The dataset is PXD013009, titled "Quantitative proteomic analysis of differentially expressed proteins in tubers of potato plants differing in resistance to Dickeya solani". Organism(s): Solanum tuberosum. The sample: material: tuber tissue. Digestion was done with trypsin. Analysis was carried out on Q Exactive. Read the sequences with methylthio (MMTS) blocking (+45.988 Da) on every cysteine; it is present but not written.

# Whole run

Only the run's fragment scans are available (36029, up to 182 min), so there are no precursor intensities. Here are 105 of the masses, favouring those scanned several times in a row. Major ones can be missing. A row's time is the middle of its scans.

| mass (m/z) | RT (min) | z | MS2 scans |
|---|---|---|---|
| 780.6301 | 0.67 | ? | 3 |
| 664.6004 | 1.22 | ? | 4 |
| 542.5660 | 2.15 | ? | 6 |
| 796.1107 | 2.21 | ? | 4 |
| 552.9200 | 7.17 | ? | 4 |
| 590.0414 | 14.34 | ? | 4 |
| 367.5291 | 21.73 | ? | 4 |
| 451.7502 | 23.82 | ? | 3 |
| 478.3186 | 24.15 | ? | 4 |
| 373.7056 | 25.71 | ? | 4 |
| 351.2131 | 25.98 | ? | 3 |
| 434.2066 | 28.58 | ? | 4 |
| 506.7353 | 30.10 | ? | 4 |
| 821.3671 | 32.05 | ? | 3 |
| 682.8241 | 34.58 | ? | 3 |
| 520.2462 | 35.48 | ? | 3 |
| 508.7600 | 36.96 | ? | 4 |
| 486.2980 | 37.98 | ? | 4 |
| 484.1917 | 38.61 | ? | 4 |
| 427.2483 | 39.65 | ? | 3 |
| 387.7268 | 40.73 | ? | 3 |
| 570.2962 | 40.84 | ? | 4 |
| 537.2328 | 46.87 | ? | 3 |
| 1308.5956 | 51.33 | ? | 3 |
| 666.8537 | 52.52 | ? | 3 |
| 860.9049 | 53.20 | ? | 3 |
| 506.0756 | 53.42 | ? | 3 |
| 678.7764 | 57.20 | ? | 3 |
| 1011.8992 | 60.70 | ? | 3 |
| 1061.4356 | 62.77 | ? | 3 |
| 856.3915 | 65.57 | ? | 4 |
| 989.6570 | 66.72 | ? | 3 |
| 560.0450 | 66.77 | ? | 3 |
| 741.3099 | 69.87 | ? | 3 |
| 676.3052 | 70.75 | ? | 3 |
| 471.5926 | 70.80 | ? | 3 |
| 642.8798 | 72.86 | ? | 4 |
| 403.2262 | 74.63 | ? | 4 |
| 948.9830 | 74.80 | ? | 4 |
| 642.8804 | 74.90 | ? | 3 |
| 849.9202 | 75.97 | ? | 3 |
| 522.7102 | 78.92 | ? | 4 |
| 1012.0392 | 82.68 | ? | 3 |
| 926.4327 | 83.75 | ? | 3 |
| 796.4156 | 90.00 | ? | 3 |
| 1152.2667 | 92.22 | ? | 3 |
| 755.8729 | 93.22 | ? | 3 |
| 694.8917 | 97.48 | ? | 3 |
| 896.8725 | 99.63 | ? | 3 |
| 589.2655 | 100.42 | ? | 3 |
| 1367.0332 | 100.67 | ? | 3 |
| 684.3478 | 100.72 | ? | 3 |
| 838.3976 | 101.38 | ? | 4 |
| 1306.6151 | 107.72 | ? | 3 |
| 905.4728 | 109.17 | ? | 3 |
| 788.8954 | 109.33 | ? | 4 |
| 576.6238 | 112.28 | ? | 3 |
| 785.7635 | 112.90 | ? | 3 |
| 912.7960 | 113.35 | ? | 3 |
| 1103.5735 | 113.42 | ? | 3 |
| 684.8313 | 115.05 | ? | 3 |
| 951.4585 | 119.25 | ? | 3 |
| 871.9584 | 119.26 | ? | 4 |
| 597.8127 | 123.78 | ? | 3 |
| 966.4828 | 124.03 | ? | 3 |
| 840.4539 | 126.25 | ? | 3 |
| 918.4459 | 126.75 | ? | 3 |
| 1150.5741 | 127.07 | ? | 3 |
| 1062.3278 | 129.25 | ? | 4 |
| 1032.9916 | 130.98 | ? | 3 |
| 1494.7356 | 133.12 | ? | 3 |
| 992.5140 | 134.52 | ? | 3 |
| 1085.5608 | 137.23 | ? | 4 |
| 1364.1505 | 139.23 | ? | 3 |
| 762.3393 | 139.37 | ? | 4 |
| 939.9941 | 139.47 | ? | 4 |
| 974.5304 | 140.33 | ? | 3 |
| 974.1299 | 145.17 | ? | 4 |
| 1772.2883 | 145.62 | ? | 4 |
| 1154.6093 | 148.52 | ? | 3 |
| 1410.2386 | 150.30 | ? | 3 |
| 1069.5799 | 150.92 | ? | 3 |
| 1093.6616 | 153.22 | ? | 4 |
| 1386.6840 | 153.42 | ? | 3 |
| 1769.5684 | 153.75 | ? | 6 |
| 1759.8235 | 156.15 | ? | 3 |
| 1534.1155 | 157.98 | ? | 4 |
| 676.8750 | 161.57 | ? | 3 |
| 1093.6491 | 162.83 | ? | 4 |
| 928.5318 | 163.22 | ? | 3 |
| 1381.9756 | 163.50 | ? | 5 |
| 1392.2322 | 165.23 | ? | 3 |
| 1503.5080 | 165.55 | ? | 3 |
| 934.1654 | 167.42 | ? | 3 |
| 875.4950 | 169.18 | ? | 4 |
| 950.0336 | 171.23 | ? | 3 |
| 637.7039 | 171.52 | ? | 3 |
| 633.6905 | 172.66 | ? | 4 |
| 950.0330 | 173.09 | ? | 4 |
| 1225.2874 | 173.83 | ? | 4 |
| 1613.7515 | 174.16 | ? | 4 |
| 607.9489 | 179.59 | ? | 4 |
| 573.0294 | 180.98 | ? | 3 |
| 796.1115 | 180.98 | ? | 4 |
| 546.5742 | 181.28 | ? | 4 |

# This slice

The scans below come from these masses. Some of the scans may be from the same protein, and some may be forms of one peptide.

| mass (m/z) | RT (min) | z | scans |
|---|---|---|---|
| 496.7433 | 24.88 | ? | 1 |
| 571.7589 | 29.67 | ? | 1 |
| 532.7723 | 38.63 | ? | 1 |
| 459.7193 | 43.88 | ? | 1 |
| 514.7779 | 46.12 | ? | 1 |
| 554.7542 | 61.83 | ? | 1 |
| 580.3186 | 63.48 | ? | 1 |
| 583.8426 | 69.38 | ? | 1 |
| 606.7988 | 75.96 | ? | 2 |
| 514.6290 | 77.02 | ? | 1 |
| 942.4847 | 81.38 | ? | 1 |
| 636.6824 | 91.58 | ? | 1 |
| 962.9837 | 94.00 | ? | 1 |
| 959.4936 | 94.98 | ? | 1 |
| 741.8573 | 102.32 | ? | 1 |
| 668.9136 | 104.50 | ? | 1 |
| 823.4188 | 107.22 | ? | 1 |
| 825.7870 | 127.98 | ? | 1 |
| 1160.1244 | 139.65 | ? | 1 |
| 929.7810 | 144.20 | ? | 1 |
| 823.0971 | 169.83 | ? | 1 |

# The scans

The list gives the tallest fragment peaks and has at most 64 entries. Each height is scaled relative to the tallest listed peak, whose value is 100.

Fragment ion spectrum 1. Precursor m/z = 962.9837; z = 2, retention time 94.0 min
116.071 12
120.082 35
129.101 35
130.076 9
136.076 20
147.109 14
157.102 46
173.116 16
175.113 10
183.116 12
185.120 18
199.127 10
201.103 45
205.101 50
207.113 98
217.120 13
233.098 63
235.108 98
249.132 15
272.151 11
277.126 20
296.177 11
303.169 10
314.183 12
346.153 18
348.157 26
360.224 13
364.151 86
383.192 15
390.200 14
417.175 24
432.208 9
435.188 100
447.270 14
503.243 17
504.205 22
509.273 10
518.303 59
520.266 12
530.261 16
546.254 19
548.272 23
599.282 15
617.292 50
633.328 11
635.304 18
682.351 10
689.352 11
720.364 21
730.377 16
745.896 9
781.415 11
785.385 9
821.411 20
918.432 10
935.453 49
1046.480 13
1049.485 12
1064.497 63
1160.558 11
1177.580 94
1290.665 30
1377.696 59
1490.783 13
Peak assignments:
m/z 447.270: y4
m/z 518.303: y5
m/z 633.328: y6
m/z 720.364: y7
m/z 821.411: y8
m/z 935.453: y9
m/z 1064.497: y10
m/z 1177.580: y11
m/z 1290.665: y12
m/z 1377.696: y13
m/z 689.352: y13^2
m/z 1490.783: y14
m/z 745.896: y14^2
m/z 781.415: y15^2
m/z 235.108: b2
m/z 364.151: b3
m/z 435.188: b4
m/z 548.272: b5
m/z 635.304: b6
m/z 129.101: y1-18
m/z 918.432: y9-17
m/z 1046.480: y10-18
m/z 1160.558: y11-17
m/z 417.175: b4-18
m/z 530.261: b5-18
m/z 617.292: b6-18
m/z 730.377: b7-18
m/z 207.113: a2
m/z 348.157: internal FEA
m/z 120.082: Imm-F
Proposed peptide: SFEALSILENTSDASGRK
Match confidence: 99%
Alternatives: none found
Protein: Agmatine deiminase (KY290_010604, A0ABQ7VY83)

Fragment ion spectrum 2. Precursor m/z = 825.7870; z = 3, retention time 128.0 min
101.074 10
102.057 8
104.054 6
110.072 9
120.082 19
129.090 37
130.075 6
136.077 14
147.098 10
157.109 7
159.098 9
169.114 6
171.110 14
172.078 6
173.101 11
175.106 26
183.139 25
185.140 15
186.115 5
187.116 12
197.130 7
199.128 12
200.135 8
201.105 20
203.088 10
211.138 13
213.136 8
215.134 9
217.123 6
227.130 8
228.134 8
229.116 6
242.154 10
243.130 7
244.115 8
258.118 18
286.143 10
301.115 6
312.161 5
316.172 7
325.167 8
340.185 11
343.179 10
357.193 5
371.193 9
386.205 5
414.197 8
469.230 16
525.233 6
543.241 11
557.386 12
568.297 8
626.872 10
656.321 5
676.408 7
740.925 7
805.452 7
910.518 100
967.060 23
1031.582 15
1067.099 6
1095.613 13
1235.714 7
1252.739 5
Peak assignments:
m/z 557.386: y4
m/z 1252.739: y10
m/z 626.872: y10^2
m/z 676.408: y11^2
m/z 740.925: y12^2
m/z 805.452: y13^2
m/z 910.518: y15^2
m/z 967.060: y16^2
m/z 1031.582: y17^2
m/z 1067.099: y18^2
m/z 1095.613: y19^2
m/z 286.143: b3
m/z 414.197: b5
m/z 543.241: b6
m/z 656.321: b7
m/z 157.109: y1-18
m/z 1235.714: y10-17
m/z 525.233: b6-18
m/z 386.205: a5
m/z 340.185: internal ELP
m/z 371.193: internal LQE
m/z 469.230: internal PIEE
m/z 568.297: internal PIEEV
Proposed peptide: GDLGAELPIEEVPLLQEDIIRR
Match confidence: 90%
Alternatives: none found
Protein: Pyruvate kinase (LOC102597674, M1C8R8)

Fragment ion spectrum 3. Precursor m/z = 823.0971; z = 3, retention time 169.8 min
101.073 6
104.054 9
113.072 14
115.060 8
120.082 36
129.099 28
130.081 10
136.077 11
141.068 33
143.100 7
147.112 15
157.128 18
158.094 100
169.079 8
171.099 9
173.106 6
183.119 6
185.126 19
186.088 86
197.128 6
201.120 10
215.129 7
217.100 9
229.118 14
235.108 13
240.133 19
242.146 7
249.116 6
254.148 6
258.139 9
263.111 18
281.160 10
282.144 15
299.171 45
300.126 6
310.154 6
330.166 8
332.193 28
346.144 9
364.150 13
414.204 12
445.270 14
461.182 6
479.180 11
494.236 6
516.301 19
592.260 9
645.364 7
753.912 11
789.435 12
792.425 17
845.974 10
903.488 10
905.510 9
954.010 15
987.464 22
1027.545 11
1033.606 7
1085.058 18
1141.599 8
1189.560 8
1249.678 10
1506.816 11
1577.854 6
Peak assignments:
m/z 147.112: y1
m/z 332.193: y3
m/z 792.425: y7
m/z 905.510: y8
m/z 1033.606: y9
m/z 1249.678: y11
m/z 1506.816: y14
m/z 753.912: y14^2
m/z 1577.854: y15
m/z 789.435: y15^2
m/z 845.974: y16^2
m/z 903.488: y17^2
m/z 954.010: y18^2
m/z 1027.545: y19^2
m/z 1085.058: y20^2
m/z 1141.599: y21^2
m/z 186.088: b2
m/z 299.171: b3
m/z 281.160: b3-18
m/z 282.144: b3-17
m/z 158.094: a2
m/z 229.118: internal LD
m/z 330.166: internal TDL
m/z 364.150: internal DFT
m/z 479.180: internal DFTD
m/z 120.082: Imm-F
Proposed peptide: NALDFTDLAGSLTDKIFEALGQK
Match confidence: 99%
Alternatives: none found
Protein: Probable linoleate 9S-lipoxygenase 4 (LOX1.4, Q43190) (or a close relative)

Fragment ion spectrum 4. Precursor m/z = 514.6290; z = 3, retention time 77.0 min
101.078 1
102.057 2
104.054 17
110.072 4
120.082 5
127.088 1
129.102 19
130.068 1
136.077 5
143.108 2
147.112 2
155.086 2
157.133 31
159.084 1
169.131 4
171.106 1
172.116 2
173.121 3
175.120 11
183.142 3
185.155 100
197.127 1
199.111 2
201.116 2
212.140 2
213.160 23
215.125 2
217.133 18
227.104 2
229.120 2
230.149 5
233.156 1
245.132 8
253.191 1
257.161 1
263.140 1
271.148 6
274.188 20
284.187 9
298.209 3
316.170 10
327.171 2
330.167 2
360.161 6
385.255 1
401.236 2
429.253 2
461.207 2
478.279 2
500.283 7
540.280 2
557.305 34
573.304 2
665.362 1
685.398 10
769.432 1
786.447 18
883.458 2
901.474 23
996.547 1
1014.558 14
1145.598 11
Peak assignments:
m/z 175.120: y1
m/z 274.188: y2
m/z 500.283: y4
m/z 557.305: y5
m/z 685.398: y6
m/z 786.447: y7
m/z 901.474: y8
m/z 1014.558: y9
m/z 1145.598: y10
m/z 573.304: y10^2
m/z 665.362: y12^2
m/z 213.160: b2
m/z 257.161: y2-17
m/z 540.280: y5-17
m/z 883.458: y8-18
m/z 996.547: y9-18
m/z 212.140: internal TK-18
m/z 227.104: internal PE
m/z 229.120: internal LD
m/z 230.149: internal TK
m/z 245.132: internal IM
m/z 316.170: internal AIM
m/z 330.167: internal LDT
m/z 360.161: internal MLD
m/z 429.253: internal IAIM
m/z 461.207: internal MLDT
m/z 104.054: Imm-M
Proposed peptide: VIAIMLDTKGPEVR
Match confidence: 99%
Alternatives: none found
Protein: Pyruvate kinase (LOC102597674, M1C8R8)

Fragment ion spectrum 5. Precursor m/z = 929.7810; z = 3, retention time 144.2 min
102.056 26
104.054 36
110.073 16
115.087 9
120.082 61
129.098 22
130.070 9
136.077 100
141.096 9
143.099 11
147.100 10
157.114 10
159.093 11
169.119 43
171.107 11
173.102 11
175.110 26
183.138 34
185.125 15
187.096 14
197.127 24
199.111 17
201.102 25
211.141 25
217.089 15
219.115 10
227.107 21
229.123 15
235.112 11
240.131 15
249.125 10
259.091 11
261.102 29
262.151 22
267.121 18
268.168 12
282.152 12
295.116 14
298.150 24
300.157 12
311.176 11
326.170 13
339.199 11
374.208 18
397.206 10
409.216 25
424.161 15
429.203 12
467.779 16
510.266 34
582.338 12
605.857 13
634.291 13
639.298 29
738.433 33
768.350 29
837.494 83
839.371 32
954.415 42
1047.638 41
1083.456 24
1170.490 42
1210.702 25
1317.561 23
Peak assignments:
m/z 262.151: y2
m/z 409.216: y3
m/z 510.266: y4
m/z 768.350: y6
m/z 954.415: y8
m/z 1083.456: y9
m/z 1170.490: y10
m/z 1317.561: y11
m/z 185.125: b2
m/z 582.338: b5
m/z 738.433: b7
m/z 837.494: b8
m/z 467.779: b9^2
m/z 1047.638: b10
m/z 1210.702: b11
m/z 605.857: b11^2
m/z 311.176: b6-18^2
m/z 197.127: internal VP
m/z 249.125: internal TF
m/z 259.091: internal EE
m/z 374.208: internal PIY
m/z 634.291: internal PIYME
m/z 102.056: Imm-E
m/z 104.054: Imm-M
m/z 110.073: Imm-H
m/z 120.082: Imm-F
m/z 136.077: Imm-Y
Proposed peptide: LALFHGVVPIYMEFSEDAEETFSR
Match confidence: 99%
Alternatives: none found
Protein: Pyruvate kinase (LOC102597674, M1C8R8)

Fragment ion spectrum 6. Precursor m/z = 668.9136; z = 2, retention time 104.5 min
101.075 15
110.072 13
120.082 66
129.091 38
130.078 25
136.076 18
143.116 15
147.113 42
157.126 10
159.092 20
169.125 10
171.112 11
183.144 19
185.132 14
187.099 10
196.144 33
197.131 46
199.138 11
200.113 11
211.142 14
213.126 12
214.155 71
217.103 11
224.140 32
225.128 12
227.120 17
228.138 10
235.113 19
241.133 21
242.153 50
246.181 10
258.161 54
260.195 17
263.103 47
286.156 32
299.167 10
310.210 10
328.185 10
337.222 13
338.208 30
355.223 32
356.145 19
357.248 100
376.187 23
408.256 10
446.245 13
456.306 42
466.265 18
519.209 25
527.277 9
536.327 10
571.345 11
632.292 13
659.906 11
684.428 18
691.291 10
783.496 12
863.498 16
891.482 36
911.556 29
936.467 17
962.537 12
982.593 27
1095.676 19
Peak assignments:
m/z 147.113: y1
m/z 260.195: y2
m/z 357.248: y3
m/z 571.345: y5
m/z 684.428: y6
m/z 783.496: y7
m/z 911.556: y9
m/z 982.593: y10
m/z 1095.676: y11
m/z 242.153: b2
m/z 224.140: b2-18
m/z 337.222: b3-18
m/z 338.208: b3-17
m/z 408.256: b4-18
m/z 466.265: b5-17
m/z 863.498: b9-18
m/z 214.155: a2
m/z 659.906: parent-18^2
m/z 310.210: internal VPL
m/z 328.185: internal VLD
Proposed peptide: QLLAGAVLDVPLK
Match confidence: 99%
Alternatives: none found
Protein: Erwinia induced protein 1 (M1BLP4)

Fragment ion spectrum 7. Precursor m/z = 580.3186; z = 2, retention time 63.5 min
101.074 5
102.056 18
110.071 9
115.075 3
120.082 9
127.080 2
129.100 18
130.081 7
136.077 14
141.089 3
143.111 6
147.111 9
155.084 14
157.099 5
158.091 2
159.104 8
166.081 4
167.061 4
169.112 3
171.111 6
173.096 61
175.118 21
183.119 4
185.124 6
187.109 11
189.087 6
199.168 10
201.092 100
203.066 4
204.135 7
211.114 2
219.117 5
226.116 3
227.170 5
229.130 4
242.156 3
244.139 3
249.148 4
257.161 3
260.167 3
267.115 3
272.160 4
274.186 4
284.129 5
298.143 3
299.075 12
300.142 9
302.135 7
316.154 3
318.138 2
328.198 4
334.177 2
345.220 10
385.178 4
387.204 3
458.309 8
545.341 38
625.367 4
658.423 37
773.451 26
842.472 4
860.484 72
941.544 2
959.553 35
Peak assignments:
m/z 175.118: y1
m/z 274.186: y2
m/z 345.220: y3
m/z 458.309: y4
m/z 545.341: y5
m/z 658.423: y6
m/z 773.451: y7
m/z 860.484: y8
m/z 959.553: y9
m/z 158.091: y1-17
m/z 257.161: y2-17
m/z 328.198: y3-17
m/z 842.472: y8-18
m/z 941.544: y9-18
m/z 272.160: a3
m/z 302.135: internal VSD
m/z 102.056: Imm-E
Proposed peptide: AEVSDISIAVR
Match confidence: 99%
Alternatives: none found
Protein: Pyruvate kinase (LOC102597674, M1C8R8)

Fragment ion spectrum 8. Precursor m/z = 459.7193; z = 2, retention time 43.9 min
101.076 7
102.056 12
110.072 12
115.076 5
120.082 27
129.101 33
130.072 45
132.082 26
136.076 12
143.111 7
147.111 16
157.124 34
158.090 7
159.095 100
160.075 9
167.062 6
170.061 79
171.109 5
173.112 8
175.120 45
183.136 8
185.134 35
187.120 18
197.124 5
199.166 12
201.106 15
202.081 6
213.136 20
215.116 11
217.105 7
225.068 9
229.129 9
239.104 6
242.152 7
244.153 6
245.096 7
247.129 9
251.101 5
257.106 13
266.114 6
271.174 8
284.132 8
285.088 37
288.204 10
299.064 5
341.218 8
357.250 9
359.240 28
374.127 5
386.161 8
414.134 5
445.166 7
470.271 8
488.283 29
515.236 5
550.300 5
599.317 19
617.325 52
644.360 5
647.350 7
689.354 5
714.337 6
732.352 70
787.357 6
Peak assignments:
m/z 175.120: y1
m/z 288.204: y2
m/z 359.240: y3
m/z 488.283: y4
m/z 617.325: y5
m/z 732.352: y6
m/z 158.090: y1-17
m/z 271.174: y2-17
m/z 470.271: y4-18
m/z 599.317: y5-18
m/z 714.337: y6-18
m/z 102.056: Imm-E
Proposed peptide: WDEEAIR
Match confidence: 99%
Alternatives: none found
Protein: Agmatine deiminase (KY290_010604, A0ABQ7VY83)

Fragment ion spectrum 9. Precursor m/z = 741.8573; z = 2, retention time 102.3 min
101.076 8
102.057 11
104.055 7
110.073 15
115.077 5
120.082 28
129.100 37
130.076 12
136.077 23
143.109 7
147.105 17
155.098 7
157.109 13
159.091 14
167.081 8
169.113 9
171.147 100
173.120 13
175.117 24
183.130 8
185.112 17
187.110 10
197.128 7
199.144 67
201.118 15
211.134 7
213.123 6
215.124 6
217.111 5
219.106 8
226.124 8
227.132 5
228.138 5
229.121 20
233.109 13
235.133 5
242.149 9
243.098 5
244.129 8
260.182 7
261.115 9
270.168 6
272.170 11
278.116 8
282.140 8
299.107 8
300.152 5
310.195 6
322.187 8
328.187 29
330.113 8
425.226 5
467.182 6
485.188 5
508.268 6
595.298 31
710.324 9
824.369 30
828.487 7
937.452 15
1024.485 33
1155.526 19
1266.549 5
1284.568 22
Peak assignments:
m/z 175.117: y1
m/z 322.187: y2
m/z 508.268: y3
m/z 595.298: y4
m/z 710.324: y5
m/z 824.369: y6
m/z 937.452: y7
m/z 1024.485: y8
m/z 1155.526: y9
m/z 1284.568: y10
m/z 199.144: b2
m/z 328.187: b3
m/z 157.109: y1-18
m/z 1266.549: y10-18
m/z 171.147: a2
m/z 104.055: Imm-M
m/z 120.082: Imm-F
m/z 159.091: Imm-W
Proposed peptide: VVEMSINDSWFR
Match confidence: 99%
Alternatives: none found
Protein: Agmatine deiminase (KY290_010604, A0ABQ7VY83)

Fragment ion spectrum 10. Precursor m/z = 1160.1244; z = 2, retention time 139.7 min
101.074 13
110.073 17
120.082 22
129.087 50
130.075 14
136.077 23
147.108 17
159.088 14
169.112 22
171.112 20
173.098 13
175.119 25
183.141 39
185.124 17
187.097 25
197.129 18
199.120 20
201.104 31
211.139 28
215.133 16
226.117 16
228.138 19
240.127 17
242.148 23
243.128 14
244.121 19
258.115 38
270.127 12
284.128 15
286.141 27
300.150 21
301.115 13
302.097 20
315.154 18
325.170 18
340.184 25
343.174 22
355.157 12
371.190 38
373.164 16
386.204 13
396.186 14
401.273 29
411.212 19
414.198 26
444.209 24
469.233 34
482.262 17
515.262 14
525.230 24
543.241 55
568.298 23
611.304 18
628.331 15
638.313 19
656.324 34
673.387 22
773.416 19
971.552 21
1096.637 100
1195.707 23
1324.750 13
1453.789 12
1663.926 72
Against scan 2, the neutral mass is about 156.10 Da lighter. The peaks in common include that scan's b3, b5, b6 and b7. Moved by the same mass: that scan's y10 to 1096.637 (y9 here).
Peak assignments:
m/z 175.119: y1
m/z 773.416: y6
m/z 1096.637: y9
m/z 1195.707: y10
m/z 1324.750: y11
m/z 1453.789: y12
m/z 1663.926: y14
m/z 286.141: b3
m/z 414.198: b5
m/z 543.241: b6
m/z 656.324: b7
m/z 628.331: y5-17
m/z 396.186: b5-18
m/z 525.230: b6-18
m/z 638.313: b7-18
m/z 386.204: a5
m/z 340.184: internal ELP
m/z 371.190: internal LQE
m/z 469.233: internal PIEE
m/z 568.298: internal PIEEV
Proposed peptide: GDLGAELPIEEVPLLQEDIIR
Match confidence: 99%
Alternatives: none found
Protein: Pyruvate kinase (LOC102597674, M1C8R8)

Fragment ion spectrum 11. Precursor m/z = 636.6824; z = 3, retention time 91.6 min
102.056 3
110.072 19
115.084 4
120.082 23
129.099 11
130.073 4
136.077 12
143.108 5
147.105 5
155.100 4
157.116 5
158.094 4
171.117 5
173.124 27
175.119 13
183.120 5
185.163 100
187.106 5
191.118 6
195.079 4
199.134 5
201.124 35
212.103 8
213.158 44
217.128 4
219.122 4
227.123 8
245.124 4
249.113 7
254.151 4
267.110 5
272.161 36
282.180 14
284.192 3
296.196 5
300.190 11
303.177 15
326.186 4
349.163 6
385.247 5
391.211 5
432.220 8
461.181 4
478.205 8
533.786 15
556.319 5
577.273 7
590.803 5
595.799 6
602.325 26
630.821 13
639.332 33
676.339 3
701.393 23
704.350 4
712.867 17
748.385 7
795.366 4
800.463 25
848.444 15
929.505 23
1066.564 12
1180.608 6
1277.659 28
Peak assignments:
m/z 175.119: y1
m/z 303.177: y3
m/z 432.220: y4
m/z 602.325: y6
m/z 701.393: y7
m/z 800.463: y8
m/z 929.505: y9
m/z 1066.564: y10
m/z 533.786: y10^2
m/z 1180.608: y11
m/z 590.803: y11^2
m/z 1277.659: y12
m/z 639.332: y12^2
m/z 712.867: y13^2
m/z 748.385: y14^2
m/z 848.444: y16^2
m/z 213.158: b2
m/z 300.190: b3
m/z 158.094: y1-17
m/z 630.821: y12-17^2
m/z 704.350: y13-17^2
m/z 282.180: b3-18
m/z 185.163: a2
m/z 201.124: internal LS
m/z 212.103: internal PN
m/z 254.151: internal SLA-18
m/z 267.110: internal HE
m/z 272.161: internal SLA
m/z 349.163: internal PNH
m/z 385.247: internal LSLA
m/z 478.205: internal PNHE
m/z 577.273: internal PNHEV
m/z 676.339: internal PNHEVV
m/z 102.056: Imm-E
m/z 110.072: Imm-H
m/z 120.082: Imm-F
Proposed peptide: VLSLAFPNHEVVGIEGAR
Match confidence: 99%
Alternatives: none found
Protein: Agmatine deiminase (KY290_010604, A0ABQ7VY83)

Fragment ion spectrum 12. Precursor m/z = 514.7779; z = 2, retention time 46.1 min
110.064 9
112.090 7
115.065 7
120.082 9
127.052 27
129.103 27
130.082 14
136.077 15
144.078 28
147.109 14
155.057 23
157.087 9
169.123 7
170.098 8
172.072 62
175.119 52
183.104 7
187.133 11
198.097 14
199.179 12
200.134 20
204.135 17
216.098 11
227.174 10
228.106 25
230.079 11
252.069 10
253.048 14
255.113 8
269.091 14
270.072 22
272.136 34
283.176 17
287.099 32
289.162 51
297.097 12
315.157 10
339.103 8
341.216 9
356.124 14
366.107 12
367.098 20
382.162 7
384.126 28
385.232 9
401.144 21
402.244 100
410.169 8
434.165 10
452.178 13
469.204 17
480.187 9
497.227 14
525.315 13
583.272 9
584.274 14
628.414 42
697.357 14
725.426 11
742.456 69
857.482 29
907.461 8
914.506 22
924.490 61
Peak assignments:
m/z 175.119: y1
m/z 289.162: y2
m/z 402.244: y3
m/z 628.414: y5
m/z 742.456: y6
m/z 857.482: y7
m/z 914.506: y8
m/z 172.072: b2
m/z 287.099: b3
m/z 401.144: b4
m/z 272.136: y2-17
m/z 725.426: y6-17
m/z 269.091: b3-18
m/z 270.072: b3-17
m/z 144.078: a2
m/z 199.179: internal IL-28
m/z 227.174: internal IL
m/z 230.079: internal DN
m/z 341.216: internal NIL
Proposed peptide: NGDNILINR
Match confidence: 99%
Alternatives: none found
Protein: Probable linoleate 9S-lipoxygenase 4 (LOX1.4, Q43190)

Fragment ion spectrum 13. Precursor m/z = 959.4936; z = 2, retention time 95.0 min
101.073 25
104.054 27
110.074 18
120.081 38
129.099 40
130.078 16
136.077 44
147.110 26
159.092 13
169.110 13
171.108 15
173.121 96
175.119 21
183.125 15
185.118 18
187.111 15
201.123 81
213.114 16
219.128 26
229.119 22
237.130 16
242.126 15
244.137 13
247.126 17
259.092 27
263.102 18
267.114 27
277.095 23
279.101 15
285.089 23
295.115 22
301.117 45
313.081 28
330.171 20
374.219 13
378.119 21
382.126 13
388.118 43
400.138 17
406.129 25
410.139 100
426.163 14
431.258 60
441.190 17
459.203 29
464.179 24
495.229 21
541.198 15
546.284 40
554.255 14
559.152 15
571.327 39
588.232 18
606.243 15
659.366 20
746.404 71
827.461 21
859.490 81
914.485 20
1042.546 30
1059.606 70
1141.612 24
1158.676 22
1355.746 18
Peak assignments:
m/z 175.119: y1
m/z 827.461: y7
m/z 914.485: y8
m/z 1042.546: y9
m/z 1141.612: y10
m/z 1355.746: y12
m/z 301.117: b3
m/z 464.179: b4
m/z 136.077: Imm-Y
m/z 159.092: Imm-W
Proposed peptide: DGQYVTLVQSGAQPIWR
Match confidence: 99%
Alternatives: none found
Protein: Pyruvate kinase (LOC102597674, M1C8R8)

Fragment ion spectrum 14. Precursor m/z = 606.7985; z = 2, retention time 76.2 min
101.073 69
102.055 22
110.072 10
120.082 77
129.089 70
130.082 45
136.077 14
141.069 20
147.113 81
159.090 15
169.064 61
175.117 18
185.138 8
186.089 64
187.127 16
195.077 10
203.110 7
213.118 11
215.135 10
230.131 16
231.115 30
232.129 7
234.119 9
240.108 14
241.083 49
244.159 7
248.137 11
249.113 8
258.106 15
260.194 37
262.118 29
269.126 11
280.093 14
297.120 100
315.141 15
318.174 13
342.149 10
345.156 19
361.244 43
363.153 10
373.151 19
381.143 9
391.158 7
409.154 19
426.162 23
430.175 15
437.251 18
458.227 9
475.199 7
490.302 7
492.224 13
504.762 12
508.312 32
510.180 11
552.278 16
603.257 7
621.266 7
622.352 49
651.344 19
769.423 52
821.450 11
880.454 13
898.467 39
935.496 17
Peak assignments:
m/z 147.113: y1
m/z 260.194: y2
m/z 361.244: y3
m/z 508.312: y4
m/z 622.352: y5
m/z 769.423: y6
m/z 898.467: y7
m/z 490.302: y4-18
m/z 880.454: y7-18
m/z 504.762: y8-18^2
m/z 297.120: b3-18
m/z 426.162: b4-18
m/z 102.055: a1
m/z 373.151: internal EFN-18
m/z 391.158: internal EFN
m/z 120.082: Imm-F
Proposed peptide: EGQEFNFTIK
Match confidence: 99%
Alternatives: none found
Protein: Pyruvate kinase (LOC102597674, M1C8R8)

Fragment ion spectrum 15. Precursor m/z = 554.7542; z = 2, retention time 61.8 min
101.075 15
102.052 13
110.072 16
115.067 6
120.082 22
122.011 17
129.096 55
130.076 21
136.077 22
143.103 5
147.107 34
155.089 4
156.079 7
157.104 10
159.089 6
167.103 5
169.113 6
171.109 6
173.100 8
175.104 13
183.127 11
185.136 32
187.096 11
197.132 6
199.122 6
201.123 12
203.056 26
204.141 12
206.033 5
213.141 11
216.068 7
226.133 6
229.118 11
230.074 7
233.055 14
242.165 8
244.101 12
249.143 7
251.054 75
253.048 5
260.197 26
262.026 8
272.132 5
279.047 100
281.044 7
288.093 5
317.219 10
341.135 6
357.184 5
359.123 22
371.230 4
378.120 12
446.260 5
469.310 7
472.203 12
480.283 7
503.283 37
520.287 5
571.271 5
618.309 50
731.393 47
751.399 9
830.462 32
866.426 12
Peak assignments:
m/z 260.197: y2
m/z 446.260: y4
m/z 503.283: y5
m/z 618.309: y6
m/z 731.393: y7
m/z 830.462: y8
m/z 279.047: b2
m/z 378.120: b3
m/z 371.230: y3-18
m/z 122.011: a1
m/z 251.054: a2
m/z 201.123: internal EV-28
m/z 229.118: internal EV
Proposed peptide: CEVIDGGELK
Match confidence: 99%
Alternatives: none found
Protein: Pyruvate kinase (LOC102597674, M1C8R8)

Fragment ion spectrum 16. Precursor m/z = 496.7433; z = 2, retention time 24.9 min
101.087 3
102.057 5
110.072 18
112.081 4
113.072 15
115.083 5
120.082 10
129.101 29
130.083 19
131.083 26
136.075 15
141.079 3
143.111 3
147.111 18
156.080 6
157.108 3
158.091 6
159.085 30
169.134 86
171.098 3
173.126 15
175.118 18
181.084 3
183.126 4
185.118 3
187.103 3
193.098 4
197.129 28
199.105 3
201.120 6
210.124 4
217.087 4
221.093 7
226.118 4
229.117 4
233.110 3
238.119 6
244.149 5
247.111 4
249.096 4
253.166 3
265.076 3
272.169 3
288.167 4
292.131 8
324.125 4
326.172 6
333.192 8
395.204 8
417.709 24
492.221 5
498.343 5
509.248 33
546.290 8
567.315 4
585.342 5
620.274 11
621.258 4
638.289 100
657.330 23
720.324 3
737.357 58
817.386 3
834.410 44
Peak assignments:
m/z 175.118: y1
m/z 395.204: y3
m/z 509.248: y4
m/z 638.289: y5
m/z 737.357: y6
m/z 834.410: y7
m/z 417.709: y7^2
m/z 157.108: y1-18
m/z 158.091: y1-17
m/z 492.221: y4-17
m/z 620.274: y5-18
m/z 621.258: y5-17
m/z 720.324: y6-17
m/z 817.386: y7-17
m/z 238.119: b3-18
m/z 131.083: a2
m/z 169.134: internal PV-28
m/z 193.098: internal GY-28
m/z 197.129: internal PV
m/z 221.093: internal GY
m/z 229.117: internal VE
m/z 326.172: internal PVE
m/z 136.075: Imm-Y
Proposed peptide: GTPVENGYR
Match confidence: 99%
Alternatives: none found
Protein: Agmatine deiminase (KY290_010604, A0ABQ7VY83)

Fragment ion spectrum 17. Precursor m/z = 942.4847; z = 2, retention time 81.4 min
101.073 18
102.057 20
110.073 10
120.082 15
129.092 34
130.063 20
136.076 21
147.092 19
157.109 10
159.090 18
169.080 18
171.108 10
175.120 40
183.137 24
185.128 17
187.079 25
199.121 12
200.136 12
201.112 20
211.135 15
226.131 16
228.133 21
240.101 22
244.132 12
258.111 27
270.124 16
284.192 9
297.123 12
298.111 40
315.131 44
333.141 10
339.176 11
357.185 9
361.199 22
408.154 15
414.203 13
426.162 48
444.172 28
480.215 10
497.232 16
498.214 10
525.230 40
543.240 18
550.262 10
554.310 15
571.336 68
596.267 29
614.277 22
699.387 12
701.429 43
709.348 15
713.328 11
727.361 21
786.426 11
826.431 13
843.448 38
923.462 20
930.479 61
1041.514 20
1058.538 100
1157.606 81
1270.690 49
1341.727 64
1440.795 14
Peak assignments:
m/z 175.120: y1
m/z 361.199: y2
m/z 571.336: y4
m/z 699.387: y5
m/z 786.426: y6
m/z 843.448: y7
m/z 930.479: y8
m/z 1058.538: y9
m/z 1157.606: y10
m/z 1270.690: y11
m/z 1341.727: y12
m/z 1440.795: y13
m/z 444.172: b4
m/z 543.240: b5
m/z 614.277: b6
m/z 727.361: b7
m/z 826.431: b8
m/z 1041.514: b10
m/z 157.109: y1-18
m/z 554.310: y4-17
m/z 426.162: b4-18
m/z 525.230: b5-18
m/z 596.267: b6-18
m/z 709.348: b7-18
m/z 102.057: a1
m/z 185.128: internal AL
m/z 228.133: internal QV
m/z 315.131: internal GEQ
m/z 159.090: Imm-W
Proposed peptide: EGEQVALVQSGSQPIWR
Match confidence: 90%
Alternatives: EGQEVALVQSGSQPIWR (confidence 5%)
Protein: a variant or close relative of Pyruvate kinase (LOC102597674, M1C8R8)

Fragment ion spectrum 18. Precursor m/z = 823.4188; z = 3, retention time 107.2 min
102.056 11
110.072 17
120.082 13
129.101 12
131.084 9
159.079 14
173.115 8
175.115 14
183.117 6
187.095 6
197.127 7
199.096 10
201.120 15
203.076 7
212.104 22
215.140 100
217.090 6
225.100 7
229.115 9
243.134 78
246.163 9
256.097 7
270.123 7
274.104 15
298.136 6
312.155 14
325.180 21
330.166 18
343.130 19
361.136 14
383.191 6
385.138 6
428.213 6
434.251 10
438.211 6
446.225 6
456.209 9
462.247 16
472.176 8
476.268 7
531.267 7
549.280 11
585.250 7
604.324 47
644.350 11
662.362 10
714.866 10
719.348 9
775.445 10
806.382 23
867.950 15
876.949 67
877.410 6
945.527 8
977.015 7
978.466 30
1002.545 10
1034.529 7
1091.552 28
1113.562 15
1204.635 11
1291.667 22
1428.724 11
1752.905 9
Peak assignments:
m/z 173.115: y3^2
m/z 476.268: y4
m/z 604.324: y6
m/z 719.348: y7
m/z 806.382: y8
m/z 978.466: y10
m/z 1091.552: y11
m/z 1204.635: y12
m/z 1291.667: y13
m/z 1428.724: y14
m/z 714.866: y14^2
m/z 1752.905: y17
m/z 876.949: y17^2
m/z 977.015: y19^2
m/z 1034.529: y20^2
m/z 1113.562: y22^2
m/z 243.134: b2
m/z 330.166: b3
m/z 867.950: y17-18^2
m/z 312.155: b3-18
m/z 383.191: b4-18
m/z 585.250: b6-18
m/z 215.140: a2
m/z 212.104: internal PN
m/z 225.100: internal HS
m/z 274.104: internal SAD
m/z 361.136: internal SADS
m/z 462.247: internal PNLH
m/z 549.280: internal PNLHS
m/z 662.362: internal PNLHSI
m/z 102.056: Imm-E
m/z 110.072: Imm-H
Proposed peptide: IESADSIPNLHSILTASDGAMVAR
Match confidence: 60%
Alternatives: IESADSIPNLHSIITASDGAMVAR (confidence 35%)
Protein: Pyruvate kinase (LOC102597674, M1C8R8)

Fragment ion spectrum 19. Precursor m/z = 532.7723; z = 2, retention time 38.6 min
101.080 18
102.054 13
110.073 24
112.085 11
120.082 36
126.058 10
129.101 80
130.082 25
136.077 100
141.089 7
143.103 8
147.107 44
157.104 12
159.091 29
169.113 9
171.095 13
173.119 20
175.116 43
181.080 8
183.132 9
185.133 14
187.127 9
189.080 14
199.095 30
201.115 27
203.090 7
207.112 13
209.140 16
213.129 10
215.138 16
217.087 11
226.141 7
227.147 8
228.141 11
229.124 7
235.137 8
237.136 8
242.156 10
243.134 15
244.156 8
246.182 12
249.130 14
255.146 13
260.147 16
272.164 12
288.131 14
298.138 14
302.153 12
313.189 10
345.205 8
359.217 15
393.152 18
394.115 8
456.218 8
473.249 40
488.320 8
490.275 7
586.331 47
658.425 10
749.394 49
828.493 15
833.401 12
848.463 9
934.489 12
Peak assignments:
m/z 175.116: y1
m/z 473.249: y4
m/z 586.331: y5
m/z 749.394: y6
m/z 848.463: y7
m/z 255.146: y2-17
m/z 456.218: y4-17
m/z 298.138: b3-18
m/z 102.054: a1
m/z 112.085: Imm-R-17
m/z 136.077: Imm-Y
Proposed peptide: ESVYLNSPR
Match confidence: 99%
Alternatives: none found
Protein: Pyruvate kinase (LOC102597674, M1C8R8)

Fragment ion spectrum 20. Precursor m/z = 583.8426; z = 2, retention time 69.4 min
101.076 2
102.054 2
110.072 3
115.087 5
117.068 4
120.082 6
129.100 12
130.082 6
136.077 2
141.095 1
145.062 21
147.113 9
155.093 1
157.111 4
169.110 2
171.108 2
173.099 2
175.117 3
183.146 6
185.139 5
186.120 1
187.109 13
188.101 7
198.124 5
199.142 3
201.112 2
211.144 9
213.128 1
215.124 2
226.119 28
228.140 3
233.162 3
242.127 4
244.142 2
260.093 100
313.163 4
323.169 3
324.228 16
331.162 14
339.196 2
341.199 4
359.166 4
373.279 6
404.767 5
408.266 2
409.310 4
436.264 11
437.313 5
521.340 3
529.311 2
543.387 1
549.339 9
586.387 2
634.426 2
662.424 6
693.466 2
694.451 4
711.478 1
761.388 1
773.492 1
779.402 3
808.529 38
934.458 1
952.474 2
Peak assignments:
m/z 147.113: y1
m/z 373.279: y3
m/z 711.478: y6
m/z 808.529: y7
m/z 404.767: y7^2
m/z 145.062: b2
m/z 694.451: y6-17
m/z 117.068: a2
m/z 323.169: internal PQP
m/z 324.228: internal PIL
m/z 437.313: internal PILL
m/z 549.339: internal PQPIL
m/z 662.424: internal PQPILL
Proposed peptide: SGDVPQPILLK
Match confidence: 99%
Alternatives: none found
Protein: Pyruvate kinase (LOC102597674, M1C8R8)

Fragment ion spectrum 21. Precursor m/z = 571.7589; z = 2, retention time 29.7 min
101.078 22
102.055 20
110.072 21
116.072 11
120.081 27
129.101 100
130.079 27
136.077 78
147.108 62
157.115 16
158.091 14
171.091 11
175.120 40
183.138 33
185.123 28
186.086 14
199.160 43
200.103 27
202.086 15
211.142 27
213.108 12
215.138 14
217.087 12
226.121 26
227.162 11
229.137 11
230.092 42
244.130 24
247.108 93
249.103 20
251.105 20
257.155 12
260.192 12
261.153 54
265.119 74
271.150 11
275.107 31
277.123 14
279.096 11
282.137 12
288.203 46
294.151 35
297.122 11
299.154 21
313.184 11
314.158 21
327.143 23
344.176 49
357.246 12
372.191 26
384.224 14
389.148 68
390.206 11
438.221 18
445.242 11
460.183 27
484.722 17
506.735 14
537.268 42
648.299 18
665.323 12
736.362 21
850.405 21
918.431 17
Peak assignments:
m/z 261.153: y2
m/z 390.206: y3
m/z 537.268: y4
m/z 665.323: y5
m/z 736.362: y6
m/z 850.405: y7
m/z 129.101: y1-18
m/z 244.130: y2-17
m/z 372.191: y3-18
m/z 648.299: y5-17
m/z 275.107: b2-18
m/z 389.148: b3-18
m/z 460.183: b4-18
m/z 102.055: a1
m/z 265.119: a2
m/z 120.081: Imm-F
m/z 136.077: Imm-Y
Proposed peptide: EYNAQFENK
Match confidence: 99%
Alternatives: none found
Protein: Pyruvate kinase (LOC102597674, M1C8R8)

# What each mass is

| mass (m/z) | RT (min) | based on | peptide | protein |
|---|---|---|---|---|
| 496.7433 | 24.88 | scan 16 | GTPVENGYR | Agmatine deiminase (A0ABQ7VY83) |
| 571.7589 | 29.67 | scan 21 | EYNAQFENK | Pyruvate kinase (M1C8R8) |
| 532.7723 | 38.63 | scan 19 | ESVYLNSPR | Pyruvate kinase (M1C8R8) |
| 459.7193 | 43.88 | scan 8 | WDEEAIR | Agmatine deiminase (A0ABQ7VY83) |
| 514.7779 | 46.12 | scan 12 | NGDNILINR | LOX1.4 |
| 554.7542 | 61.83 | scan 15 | CEVIDGGELK | Pyruvate kinase (M1C8R8) |
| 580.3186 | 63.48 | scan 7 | AEVSDISIAVR | Pyruvate kinase (M1C8R8) |
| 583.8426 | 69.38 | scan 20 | SGDVPQPILLK | Pyruvate kinase (M1C8R8) |
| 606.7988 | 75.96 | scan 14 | EGQEFNFTIK | Pyruvate kinase (M1C8R8) |
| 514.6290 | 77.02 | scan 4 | VIAIMLDTKGPEVR | Pyruvate kinase (M1C8R8) |
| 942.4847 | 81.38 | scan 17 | EGEQVALVQSGSQPIWR | a variant or close relative of Pyruvate kinase (M1C8R8) |
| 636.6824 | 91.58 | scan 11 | VLSLAFPNHEVVGIEGAR | Agmatine deiminase (A0ABQ7VY83) |
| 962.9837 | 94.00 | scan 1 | SFEALSILENTSDASGRK | Agmatine deiminase (A0ABQ7VY83) |
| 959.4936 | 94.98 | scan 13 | DGQYVTLVQSGAQPIWR | Pyruvate kinase (M1C8R8) |
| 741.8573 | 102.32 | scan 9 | VVEMSINDSWFR | Agmatine deiminase (A0ABQ7VY83) |
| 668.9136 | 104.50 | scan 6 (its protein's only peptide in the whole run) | QLLAGAVLDVPLK | Erwinia induced protein 1 (M1BLP4) (rests on one peptide) |
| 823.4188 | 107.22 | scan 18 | IESADSIPNLHSILTASDGAMVAR (I or L uncertain) | Pyruvate kinase (M1C8R8) |
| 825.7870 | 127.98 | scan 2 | GDLGAELPIEEVPLLQEDIIRR | Pyruvate kinase (M1C8R8) |
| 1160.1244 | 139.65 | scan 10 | GDLGAELPIEEVPLLQEDIIR | Pyruvate kinase (M1C8R8) |
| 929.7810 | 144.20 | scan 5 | LALFHGVVPIYMEFSEDAEETFSR | Pyruvate kinase (M1C8R8) |
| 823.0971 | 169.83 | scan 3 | NALDFTDLAGSLTDKIFEALGQK | LOX1.4 (or a close relative) |

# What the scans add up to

- Scans 1, 8, 9, 11 and 16: 5 peptides of Agmatine deiminase (KY290_010604, A0ABQ7VY83). These scans cover residues 5-13, 81-92, 252-269 and 330-354 of its 375 residues.
- Scans 2, 4, 5, 7, 10, 13, 14, 15, 17, 18, 19, 20 and 21: 13 peptides of Pyruvate kinase (LOC102597674, M1C8R8) or of its close relatives.
- Scans 3 and 12: 2 peptides of Probable linoleate 9S-lipoxygenase 4 (LOX1.4, Q43190). These scans cover residues 29-51 and 822-830 of its 860 residues. 1 of the peptides could also come from a close relative.